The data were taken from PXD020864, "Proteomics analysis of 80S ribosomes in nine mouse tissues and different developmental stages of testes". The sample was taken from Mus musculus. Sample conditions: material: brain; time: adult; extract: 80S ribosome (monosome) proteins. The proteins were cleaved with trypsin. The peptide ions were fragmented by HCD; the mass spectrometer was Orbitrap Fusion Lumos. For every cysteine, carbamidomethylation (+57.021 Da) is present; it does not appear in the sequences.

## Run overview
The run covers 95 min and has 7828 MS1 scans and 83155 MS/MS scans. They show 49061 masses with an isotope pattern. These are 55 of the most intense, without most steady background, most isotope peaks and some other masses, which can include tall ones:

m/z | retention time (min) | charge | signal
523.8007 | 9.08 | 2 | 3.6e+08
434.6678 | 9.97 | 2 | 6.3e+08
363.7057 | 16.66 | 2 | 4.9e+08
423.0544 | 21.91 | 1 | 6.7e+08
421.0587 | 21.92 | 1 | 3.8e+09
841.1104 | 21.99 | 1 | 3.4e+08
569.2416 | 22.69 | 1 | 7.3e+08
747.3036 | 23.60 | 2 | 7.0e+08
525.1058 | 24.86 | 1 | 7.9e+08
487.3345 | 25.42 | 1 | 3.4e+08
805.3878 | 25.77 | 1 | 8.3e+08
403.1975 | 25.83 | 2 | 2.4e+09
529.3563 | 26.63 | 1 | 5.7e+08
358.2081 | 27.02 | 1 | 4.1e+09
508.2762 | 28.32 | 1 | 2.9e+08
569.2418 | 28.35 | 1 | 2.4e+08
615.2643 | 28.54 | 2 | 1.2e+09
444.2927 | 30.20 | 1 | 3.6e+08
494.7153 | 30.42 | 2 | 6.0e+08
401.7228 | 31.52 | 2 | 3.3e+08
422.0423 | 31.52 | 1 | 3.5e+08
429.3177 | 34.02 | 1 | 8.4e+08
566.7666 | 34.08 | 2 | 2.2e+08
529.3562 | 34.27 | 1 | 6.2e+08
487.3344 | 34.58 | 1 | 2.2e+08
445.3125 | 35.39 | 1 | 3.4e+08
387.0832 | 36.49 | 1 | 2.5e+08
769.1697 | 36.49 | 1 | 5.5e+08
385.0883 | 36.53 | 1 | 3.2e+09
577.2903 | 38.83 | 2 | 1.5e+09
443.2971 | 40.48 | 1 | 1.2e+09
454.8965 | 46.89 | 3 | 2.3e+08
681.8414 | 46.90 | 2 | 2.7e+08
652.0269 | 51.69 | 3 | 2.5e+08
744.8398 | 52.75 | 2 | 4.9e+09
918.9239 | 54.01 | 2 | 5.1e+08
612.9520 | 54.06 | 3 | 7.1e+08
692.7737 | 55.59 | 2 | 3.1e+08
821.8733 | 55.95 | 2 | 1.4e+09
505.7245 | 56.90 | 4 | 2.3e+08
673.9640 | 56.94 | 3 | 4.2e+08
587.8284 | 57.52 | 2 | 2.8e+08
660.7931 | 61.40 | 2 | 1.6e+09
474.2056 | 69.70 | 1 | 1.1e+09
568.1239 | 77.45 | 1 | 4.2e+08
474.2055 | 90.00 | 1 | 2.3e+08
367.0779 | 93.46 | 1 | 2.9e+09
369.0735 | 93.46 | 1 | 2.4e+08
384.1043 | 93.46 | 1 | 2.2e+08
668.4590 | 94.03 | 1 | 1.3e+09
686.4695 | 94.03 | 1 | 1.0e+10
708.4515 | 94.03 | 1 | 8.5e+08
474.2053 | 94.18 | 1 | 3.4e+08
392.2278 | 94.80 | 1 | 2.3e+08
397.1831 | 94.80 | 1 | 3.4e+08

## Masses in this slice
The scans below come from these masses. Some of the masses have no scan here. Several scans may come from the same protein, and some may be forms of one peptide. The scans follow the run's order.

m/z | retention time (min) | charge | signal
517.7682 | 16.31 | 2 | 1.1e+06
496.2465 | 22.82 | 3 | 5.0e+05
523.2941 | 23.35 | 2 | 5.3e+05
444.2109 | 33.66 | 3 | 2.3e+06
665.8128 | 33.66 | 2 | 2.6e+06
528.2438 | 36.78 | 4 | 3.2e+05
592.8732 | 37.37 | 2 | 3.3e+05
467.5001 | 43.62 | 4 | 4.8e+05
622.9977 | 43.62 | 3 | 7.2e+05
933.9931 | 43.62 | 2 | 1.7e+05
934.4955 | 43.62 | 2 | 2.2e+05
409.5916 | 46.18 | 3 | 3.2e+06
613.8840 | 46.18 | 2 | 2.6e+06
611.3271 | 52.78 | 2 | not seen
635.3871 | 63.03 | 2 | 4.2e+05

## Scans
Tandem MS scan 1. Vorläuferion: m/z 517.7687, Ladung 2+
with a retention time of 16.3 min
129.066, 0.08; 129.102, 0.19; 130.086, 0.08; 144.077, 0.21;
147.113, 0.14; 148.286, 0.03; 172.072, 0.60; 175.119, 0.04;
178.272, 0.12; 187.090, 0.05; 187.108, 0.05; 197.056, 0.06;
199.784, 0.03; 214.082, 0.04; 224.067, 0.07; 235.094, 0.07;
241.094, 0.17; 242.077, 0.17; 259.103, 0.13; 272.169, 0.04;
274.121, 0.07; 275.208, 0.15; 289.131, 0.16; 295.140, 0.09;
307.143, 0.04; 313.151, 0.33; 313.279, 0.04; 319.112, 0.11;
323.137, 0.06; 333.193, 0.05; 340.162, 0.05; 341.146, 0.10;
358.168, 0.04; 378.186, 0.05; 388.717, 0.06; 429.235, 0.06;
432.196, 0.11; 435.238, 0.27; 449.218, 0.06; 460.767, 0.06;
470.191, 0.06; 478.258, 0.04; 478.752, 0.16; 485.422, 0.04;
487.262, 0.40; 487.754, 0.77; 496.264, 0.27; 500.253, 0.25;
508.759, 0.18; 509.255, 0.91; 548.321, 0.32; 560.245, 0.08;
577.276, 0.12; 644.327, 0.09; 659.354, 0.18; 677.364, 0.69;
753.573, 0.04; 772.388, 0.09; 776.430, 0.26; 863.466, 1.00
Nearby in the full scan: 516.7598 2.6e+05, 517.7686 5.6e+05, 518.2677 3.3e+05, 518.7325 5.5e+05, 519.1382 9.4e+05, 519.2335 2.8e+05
Fragment annotation:
147.113 → y1+
275.208 → y2+
435.238 → y3+
548.321 → y4+
677.364 → y5+
776.430 → y6+
388.717 → y6++
863.466 → y7+
172.072 → b1+
259.103 → b2+
358.168 → b3+
129.102 → y1-H2O+
130.086 → y1-NH3+
659.354 → y5-H2O+
241.094 → b2-H2O+
242.077 → b2-NH3+
340.162 → b3-H2O+
341.146 → b3-NH3+
470.191 → b4-NH3+
144.077 → a1+
508.759 → p-H2O++
509.255 → p-NH3++
187.108 → SV internal
274.121 → LC internal
289.131 → CK internal
429.235 → SVEL internal
Candidates, best first:
1. [Carbamyl]-QSVELCKK | 0.85
From: Clathrin heavy chain 1 (Cltc, Q68FD5)

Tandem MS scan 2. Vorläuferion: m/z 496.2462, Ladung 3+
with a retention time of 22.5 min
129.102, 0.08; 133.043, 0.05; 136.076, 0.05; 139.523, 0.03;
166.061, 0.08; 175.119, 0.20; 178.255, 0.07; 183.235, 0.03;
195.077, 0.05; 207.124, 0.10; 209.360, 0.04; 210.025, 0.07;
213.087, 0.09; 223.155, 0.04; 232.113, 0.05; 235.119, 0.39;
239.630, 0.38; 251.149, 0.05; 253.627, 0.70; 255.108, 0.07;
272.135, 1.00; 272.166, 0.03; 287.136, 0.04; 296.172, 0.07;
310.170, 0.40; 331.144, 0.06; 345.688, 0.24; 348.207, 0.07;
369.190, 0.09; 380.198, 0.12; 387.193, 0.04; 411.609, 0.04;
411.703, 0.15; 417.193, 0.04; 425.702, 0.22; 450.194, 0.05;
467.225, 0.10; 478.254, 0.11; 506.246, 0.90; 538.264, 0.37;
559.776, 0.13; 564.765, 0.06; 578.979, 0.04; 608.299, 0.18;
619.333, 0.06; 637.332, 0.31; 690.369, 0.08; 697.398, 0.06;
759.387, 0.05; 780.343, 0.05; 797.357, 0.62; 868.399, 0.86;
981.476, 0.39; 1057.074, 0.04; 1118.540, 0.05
Fragment annotation:
175.119 → y1+
467.225 → y3+
538.264 → y4+
637.332 → y5+
797.357 → y6+
868.399 → y7+
981.476 → y8+
1118.540 → y9+
559.776 → y9++
608.299 → y10++
272.135 → b2+
369.190 → b3+
506.246 → b4+
253.627 → b4++
619.333 → b5+
310.170 → b5++
690.369 → b6+
345.688 → b6++
425.702 → b7++
287.136 → y2-NH3+
450.194 → y3-NH3+
780.343 → y6-NH3+
255.108 → b2-NH3+
417.193 → b7-NH3++
478.254 → a4+
207.124 → PH-CO internal
213.087 → DP internal
223.155 → HL-CO internal
235.119 → PH internal
251.149 → HL internal
331.144 → ACV internal
133.043 → immonium C(cam)
136.076 → immonium Y
Candidates, best first:
1. RDPHLACVAYER | 0.99
From: Clathrin heavy chain 1 (Cltc, Q68FD5)

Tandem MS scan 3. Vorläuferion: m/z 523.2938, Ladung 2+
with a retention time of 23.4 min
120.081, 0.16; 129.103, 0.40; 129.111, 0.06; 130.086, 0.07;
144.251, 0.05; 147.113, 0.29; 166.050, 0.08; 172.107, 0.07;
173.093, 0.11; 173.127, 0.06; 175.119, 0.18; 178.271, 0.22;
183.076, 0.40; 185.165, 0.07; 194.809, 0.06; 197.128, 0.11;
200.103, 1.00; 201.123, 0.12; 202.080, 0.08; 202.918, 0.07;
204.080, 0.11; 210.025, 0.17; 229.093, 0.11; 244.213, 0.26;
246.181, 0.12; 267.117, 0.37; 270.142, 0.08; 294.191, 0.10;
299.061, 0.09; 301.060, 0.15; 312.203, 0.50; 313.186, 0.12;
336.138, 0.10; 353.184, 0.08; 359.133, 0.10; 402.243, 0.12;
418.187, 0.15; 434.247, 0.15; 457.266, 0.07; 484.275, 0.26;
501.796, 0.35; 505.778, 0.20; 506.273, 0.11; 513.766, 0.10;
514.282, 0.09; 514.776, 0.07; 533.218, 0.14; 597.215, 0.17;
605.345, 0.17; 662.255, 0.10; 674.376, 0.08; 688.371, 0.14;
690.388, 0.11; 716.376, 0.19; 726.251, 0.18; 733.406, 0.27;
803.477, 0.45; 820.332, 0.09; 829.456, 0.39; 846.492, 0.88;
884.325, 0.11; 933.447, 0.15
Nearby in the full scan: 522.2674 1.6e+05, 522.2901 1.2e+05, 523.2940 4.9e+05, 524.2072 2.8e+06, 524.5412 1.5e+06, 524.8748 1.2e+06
Fragment annotation:
147.113 → y1+
246.181 → y2+
434.247 → y4+
605.345 → y5+
733.406 → y6+
846.492 → y7+
200.103 → b2+
313.186 → b3+
129.103 → y1-H2O+
130.086 → y1-NH3+
716.376 → y6-NH3+
829.456 → y7-NH3+
183.076 → b2-NH3+
172.107 → a2+
514.282 → p-H2O++
514.776 → p-NH3++
Candidates, best first:
1. AQLQK[Carbamyl]GMVK | 0.90
From: Clathrin heavy chain 1 (Cltc, Q68FD5)

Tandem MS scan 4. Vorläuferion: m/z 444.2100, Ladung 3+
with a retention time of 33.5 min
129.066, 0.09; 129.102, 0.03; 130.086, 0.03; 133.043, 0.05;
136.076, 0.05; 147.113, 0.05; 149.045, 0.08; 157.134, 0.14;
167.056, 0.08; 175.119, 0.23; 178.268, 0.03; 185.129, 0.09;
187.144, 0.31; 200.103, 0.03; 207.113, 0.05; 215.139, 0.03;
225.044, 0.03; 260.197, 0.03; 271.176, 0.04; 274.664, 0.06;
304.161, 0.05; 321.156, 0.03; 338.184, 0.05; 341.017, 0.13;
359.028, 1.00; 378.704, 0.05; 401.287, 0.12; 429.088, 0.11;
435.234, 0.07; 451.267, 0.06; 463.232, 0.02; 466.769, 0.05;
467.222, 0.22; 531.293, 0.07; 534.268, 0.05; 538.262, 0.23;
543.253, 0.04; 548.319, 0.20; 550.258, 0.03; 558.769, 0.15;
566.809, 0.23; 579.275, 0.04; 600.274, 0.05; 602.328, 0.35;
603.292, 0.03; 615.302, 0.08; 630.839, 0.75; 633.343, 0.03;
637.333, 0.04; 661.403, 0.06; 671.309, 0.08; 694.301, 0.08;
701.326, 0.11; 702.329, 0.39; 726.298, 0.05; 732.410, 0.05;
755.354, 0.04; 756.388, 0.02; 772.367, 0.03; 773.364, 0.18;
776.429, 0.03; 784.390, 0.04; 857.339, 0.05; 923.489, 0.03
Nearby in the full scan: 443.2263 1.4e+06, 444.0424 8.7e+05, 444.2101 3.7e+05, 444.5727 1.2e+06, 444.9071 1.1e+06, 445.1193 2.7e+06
Compared with scan 2, this peptide measures about 156.11 Da lighter. Recurring here: that scan's y1+, y3+, y4+ and y5+. Shifted by that mass: scan 2's b5+ to 463.232 (b4+ here), b6+ to 534.268 (b5+ here).
Fragment annotation:
175.119 → y1+
304.161 → y2+
467.222 → y3+
538.262 → y4+
637.333 → y5+
463.232 → b4+
534.268 → b5+
694.301 → b6+
435.234 → a4+
133.043 → immonium C(cam)
136.076 → immonium Y
Candidates, best first:
1. DPHLACVAYER | 0.90
From: Clathrin heavy chain 1 (Cltc, Q68FD5)
Probable co-eluting peptide: AGAAERDLPLYR, 3+, precursor 444.57. Ions: b2+ 129.066, b3+ 200.103, y2+ 338.184, y3+ 451.267, y4+ 548.319, y5+ 661.403, b7+ 671.309, y6+ 776.429

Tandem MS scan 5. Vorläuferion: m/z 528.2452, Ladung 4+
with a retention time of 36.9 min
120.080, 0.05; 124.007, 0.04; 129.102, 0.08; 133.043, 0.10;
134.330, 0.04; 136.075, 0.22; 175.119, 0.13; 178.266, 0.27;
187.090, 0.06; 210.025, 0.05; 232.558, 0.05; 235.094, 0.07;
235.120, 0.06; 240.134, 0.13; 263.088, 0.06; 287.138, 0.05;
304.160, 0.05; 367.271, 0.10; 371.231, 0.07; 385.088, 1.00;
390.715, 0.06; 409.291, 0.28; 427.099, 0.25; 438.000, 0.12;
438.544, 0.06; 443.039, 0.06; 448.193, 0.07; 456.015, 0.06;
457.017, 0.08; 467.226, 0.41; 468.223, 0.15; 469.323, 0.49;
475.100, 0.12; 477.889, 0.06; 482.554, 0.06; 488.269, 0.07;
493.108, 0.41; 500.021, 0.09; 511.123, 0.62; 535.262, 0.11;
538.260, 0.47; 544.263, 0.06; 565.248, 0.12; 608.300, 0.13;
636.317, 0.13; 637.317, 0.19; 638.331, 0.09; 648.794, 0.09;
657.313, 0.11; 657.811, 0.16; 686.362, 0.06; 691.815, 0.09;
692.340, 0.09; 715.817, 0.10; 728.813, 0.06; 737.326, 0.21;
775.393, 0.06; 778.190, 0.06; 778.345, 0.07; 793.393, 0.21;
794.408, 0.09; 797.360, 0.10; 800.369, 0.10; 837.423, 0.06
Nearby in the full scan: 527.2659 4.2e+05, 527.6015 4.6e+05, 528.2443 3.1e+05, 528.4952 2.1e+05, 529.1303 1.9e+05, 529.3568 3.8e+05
Against scan 2, the neutral mass is about 623.23 Da heavier. Shared peaks include that scan's y1+, y3+, y4+, y6+ and y10++. Shifted by that mass, divided by the ion's charge: scan 2's b4++ to 565.248 (b8++ here), b6++ to 657.313 (b10++ here), b7++ to 737.326 (b11++ here).
Fragment annotation:
175.119 → y1+
304.160 → y2+
467.226 → y3+
538.260 → y4+
797.360 → y6+
608.300 → y10++
448.193 → b6++
565.248 → b8++
657.313 → b10++
438.544 → b10+++
737.326 → b11++
287.138 → y2-NH3+
648.794 → b10-NH3++
728.813 → b11-NH3++
778.345 → b12-NH3++
133.043 → immonium C(cam)
136.075 → immonium Y
657.811 → b10++ 13C
Candidates, best first:
1. [Carbamyl]-YCEKRDPHLACVAYER | 0.80
From: Clathrin heavy chain 1 (Cltc, Q68FD5), if the peptide is right

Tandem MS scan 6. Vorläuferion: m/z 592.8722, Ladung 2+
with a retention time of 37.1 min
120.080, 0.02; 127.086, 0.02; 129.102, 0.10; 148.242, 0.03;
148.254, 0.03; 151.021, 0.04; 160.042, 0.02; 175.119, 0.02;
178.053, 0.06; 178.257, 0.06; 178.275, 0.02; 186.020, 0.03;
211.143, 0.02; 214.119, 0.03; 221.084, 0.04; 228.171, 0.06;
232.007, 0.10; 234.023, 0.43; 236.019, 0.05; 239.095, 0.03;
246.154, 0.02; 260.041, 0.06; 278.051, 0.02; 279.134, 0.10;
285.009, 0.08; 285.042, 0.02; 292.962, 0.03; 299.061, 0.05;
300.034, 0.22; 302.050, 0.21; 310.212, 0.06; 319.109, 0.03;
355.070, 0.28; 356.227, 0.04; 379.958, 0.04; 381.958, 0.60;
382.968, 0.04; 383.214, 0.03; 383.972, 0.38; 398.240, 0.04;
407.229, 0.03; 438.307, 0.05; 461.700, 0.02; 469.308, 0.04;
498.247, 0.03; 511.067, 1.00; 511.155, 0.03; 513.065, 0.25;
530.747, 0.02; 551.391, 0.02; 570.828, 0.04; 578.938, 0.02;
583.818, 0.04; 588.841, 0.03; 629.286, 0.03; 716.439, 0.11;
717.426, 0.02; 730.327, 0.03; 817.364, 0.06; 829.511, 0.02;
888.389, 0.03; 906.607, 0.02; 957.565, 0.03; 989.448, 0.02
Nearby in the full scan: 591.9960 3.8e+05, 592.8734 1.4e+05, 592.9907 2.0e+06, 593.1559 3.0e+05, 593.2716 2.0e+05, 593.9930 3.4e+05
Fragment annotation:
279.134 → y2+
407.229 → y3+
716.439 → y6+
829.511 → y7+
957.565 → y8+
228.171 → b2+
356.227 → b3+
469.308 → b4+
906.607 → b8+
211.143 → b2-NH3+
Candidates, best first:
1. VKQLPLVKPY | 0.40
From: Clathrin heavy chain 1 (Cltc, Q68FD5), if the peptide is right

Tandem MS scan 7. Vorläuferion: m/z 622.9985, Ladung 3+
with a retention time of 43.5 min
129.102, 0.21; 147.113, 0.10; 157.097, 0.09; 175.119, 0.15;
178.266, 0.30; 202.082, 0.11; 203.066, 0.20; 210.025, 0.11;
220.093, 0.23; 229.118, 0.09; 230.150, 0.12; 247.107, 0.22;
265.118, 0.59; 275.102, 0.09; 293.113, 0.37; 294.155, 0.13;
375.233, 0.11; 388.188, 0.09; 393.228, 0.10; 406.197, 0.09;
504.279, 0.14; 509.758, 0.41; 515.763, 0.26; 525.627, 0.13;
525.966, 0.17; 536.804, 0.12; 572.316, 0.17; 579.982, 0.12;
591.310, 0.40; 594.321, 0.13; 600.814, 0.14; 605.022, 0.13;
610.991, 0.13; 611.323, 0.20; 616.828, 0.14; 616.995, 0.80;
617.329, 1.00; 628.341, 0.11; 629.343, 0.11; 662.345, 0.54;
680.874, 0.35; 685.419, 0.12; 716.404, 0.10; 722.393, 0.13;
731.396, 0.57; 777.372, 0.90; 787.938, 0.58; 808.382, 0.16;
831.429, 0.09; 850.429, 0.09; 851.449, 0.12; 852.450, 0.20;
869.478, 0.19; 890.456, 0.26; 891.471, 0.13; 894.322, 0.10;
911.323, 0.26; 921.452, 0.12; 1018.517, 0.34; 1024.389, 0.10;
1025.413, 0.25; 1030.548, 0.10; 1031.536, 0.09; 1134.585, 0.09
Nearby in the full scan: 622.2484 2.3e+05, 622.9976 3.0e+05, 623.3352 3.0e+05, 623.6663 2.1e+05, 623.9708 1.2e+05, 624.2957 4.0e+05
Fragment annotation:
175.119 → y1+
375.233 → y3+
504.279 → y4+
591.310 → y5+
662.345 → y6+
777.372 → y7+
890.456 → y8+
616.828 → y11++
680.874 → y12++
731.396 → y13++
787.938 → y14++
525.627 → y14+++
869.478 → y15++
579.982 → y15+++
293.113 → b2+
406.197 → b3+
722.393 → y13-H2O++
275.102 → b2-H2O+
388.188 → b3-H2O+
716.404 → b6-H2O+
831.429 → b7-H2O+
536.804 → b9-H2O++
594.321 → b10-H2O++
265.118 → a2+
616.995 → p-H2O+++
617.329 → p-NH3+++
229.118 → LD internal
230.150 → TK internal
525.966 → y14+++ 13C
Candidates, best first:
1. EYLTKVDKLDASESLR | 0.99
From: Clathrin heavy chain 1 (Cltc, Q68FD5)

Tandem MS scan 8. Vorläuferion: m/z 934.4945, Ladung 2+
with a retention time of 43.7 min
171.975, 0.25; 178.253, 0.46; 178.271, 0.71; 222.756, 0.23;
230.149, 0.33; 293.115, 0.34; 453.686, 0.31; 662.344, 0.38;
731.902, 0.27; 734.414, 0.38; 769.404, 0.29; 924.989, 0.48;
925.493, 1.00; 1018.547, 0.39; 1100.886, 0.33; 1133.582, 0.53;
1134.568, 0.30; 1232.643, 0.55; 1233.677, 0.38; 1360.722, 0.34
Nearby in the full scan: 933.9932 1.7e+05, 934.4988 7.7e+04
Fragment annotation:
662.344 → y6+
1018.547 → y9+
1133.582 → y10+
1232.643 → y11+
1360.722 → y12+
293.115 → b2+
734.414 → b6+
924.989 → p-H2O++
925.493 → p-NH3++
230.149 → TK internal
Candidates, best first:
1. EYLTKVDKLDASESLR at M+1 | 0.90
From: Clathrin heavy chain 1 (Cltc, Q68FD5)

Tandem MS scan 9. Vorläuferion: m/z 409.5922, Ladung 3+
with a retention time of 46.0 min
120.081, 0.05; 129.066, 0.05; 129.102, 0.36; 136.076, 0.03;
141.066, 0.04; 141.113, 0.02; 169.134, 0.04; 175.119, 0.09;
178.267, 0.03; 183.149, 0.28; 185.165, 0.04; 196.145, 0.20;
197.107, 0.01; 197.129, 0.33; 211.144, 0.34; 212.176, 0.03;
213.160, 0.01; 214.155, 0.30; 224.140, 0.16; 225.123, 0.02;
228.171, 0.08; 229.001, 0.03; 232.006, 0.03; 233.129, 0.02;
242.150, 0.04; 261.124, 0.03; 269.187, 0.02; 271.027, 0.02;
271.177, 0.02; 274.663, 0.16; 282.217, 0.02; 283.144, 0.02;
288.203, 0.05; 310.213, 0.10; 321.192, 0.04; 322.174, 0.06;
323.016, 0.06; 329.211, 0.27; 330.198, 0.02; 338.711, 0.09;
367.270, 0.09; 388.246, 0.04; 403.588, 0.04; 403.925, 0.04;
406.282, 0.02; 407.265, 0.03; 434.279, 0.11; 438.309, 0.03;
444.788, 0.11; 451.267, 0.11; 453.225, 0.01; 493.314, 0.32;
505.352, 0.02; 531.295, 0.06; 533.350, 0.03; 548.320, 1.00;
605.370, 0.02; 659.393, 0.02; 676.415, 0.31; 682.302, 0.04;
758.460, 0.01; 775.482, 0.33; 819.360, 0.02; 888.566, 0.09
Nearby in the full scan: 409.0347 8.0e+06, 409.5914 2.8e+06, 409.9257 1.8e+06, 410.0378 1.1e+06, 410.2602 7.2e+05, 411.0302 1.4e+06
Fragment annotation:
175.119 → y1+
288.203 → y2+
451.267 → y3+
548.320 → y4+
274.663 → y4++
676.415 → y5+
338.711 → y5++
775.482 → y6+
388.246 → y6++
888.566 → y7+
444.788 → y7++
493.314 → y8++
329.211 → y8+++
242.150 → b2+
271.177 → y2-NH3+
531.295 → y4-NH3+
659.393 → y5-NH3+
330.198 → y5-NH3++
758.460 → y6-NH3+
224.140 → b2-H2O+
225.123 → b2-NH3+
321.192 → b3-H2O+
322.174 → b3-NH3+
434.279 → b4-H2O+
533.350 → b5-H2O+
214.155 → a2+
403.588 → p-H2O+++
183.149 → LP-CO internal
185.165 → LV-CO internal
211.144 → LP internal
213.160 → LV internal
228.171 → VK internal
233.129 → PY-CO internal
261.124 → PY internal
310.213 → PLV internal
438.309 → PLVK internal
136.076 → immonium Y
403.925 → p-H2O+++ 13C
Candidates, best first:
1. QLPLVKPYLR | 0.99
From: Clathrin heavy chain 1 (Cltc, Q68FD5)

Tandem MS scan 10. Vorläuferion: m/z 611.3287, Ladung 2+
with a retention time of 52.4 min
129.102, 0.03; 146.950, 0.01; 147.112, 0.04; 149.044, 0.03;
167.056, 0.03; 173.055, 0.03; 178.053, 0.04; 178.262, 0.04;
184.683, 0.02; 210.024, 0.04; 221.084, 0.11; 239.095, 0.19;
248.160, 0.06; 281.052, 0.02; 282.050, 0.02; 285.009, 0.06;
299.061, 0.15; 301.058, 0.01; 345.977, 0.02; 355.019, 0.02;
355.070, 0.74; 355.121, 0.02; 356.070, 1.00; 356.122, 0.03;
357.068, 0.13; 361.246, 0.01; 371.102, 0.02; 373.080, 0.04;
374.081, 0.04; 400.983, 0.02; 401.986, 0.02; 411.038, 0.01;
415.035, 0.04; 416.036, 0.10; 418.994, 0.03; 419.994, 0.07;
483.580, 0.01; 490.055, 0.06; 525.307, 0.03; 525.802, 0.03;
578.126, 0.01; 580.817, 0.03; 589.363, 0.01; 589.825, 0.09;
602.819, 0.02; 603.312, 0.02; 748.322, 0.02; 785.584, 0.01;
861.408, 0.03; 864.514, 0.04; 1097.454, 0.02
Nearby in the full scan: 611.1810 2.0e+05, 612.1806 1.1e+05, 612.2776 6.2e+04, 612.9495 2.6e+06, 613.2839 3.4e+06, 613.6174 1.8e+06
Fragment annotation:
147.112 → y1+
248.160 → y2+
361.246 → y3+
589.363 → y5+
864.514 → y7+
525.307 → y9++
173.055 → b1+
748.322 → b6+
861.408 → b7+
129.102 → y1-H2O+
602.819 → p-NH3++
Candidates, best first:
1. [Carbamyl]-EGQFKDIITK | 0.40
From: Clathrin heavy chain 1 (Cltc, Q68FD5), if the peptide is right

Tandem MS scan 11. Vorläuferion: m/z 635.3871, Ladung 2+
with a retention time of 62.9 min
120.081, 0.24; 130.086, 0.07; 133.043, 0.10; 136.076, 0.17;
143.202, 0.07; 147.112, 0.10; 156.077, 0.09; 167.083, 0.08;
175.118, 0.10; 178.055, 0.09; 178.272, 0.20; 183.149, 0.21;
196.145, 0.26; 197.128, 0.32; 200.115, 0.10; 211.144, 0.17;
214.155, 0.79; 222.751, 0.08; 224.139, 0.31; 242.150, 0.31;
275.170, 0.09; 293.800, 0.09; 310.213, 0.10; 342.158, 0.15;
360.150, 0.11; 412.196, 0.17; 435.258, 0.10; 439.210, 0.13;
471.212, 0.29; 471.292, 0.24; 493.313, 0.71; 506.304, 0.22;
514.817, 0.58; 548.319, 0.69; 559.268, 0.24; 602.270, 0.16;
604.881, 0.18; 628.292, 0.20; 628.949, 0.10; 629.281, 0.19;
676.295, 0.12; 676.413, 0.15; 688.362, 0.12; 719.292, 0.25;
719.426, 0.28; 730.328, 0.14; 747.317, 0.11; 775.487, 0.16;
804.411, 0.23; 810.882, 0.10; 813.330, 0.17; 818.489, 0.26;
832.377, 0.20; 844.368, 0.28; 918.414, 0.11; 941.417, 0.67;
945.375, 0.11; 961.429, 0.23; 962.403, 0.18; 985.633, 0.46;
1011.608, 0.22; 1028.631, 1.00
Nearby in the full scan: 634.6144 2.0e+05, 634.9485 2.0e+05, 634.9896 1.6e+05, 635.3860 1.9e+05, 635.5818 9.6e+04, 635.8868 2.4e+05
Against scan 9, this peptide measures about 43.00 Da heavier. The peaks in common include that scan's b2+, y1+ and y4+. Shifted by that mass, divided by the ion's charge: that scan's y5+ to 719.426, y6+ to 818.489, y8++ to 514.817.
Fragment annotation:
175.118 → y1+
548.319 → y4+
719.426 → y5+
818.489 → y6+
1028.631 → y8+
514.817 → y8++
242.150 → b2+
1011.608 → y8-NH3+
506.304 → y8-NH3++
224.139 → b2-H2O+
435.258 → b4-NH3+
214.155 → a2+
310.213 → PLV internal
136.076 → immonium Y
Candidates, best first:
1. QLPLVK[Carbamyl]PYLR | 0.85
From: Clathrin heavy chain 1 (Cltc, Q68FD5)

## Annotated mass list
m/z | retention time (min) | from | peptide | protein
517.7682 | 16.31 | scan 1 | [Carbamyl]-QSVELCKK | Cltc
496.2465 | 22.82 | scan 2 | RDPHLACVAYER | Cltc
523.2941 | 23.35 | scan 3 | AQLQK[Carbamyl]GMVK | Cltc
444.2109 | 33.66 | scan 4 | DPHLACVAYER | Cltc
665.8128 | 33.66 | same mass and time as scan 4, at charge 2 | DPHLACVAYER | Cltc
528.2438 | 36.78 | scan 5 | [Carbamyl]-YCEKRDPHLACVAYER (uncertain) | Cltc, if the peptide is right
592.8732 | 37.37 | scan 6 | VKQLPLVKPY (only a guess) | Cltc, if the peptide is right
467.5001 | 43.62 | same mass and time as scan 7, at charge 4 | EYLTKVDKLDASESLR | Cltc
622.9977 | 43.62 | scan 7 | EYLTKVDKLDASESLR | Cltc
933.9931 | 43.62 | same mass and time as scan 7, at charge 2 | EYLTKVDKLDASESLR | Cltc
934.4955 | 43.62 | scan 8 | EYLTKVDKLDASESLR at M+1 | Cltc
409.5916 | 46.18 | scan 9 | QLPLVKPYLR | Cltc
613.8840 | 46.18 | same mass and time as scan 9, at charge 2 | QLPLVKPYLR | Cltc
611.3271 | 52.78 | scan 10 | [Carbamyl]-EGQFKDIITK (only a guess) | Cltc, if the peptide is right
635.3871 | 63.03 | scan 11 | QLPLVK[Carbamyl]PYLR | Cltc

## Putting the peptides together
- Scans 1, 2, 3, 4, 7, 8, 9 and 11: 6 peptides of Clathrin heavy chain 1 (Cltc, Q68FD5). These scans cover residues 912-923, 1114-1122, 1444-1453, 1523-1530 and 1605-1620 of its 1675 residues. Scans 5, 6 and 10 may belong here too.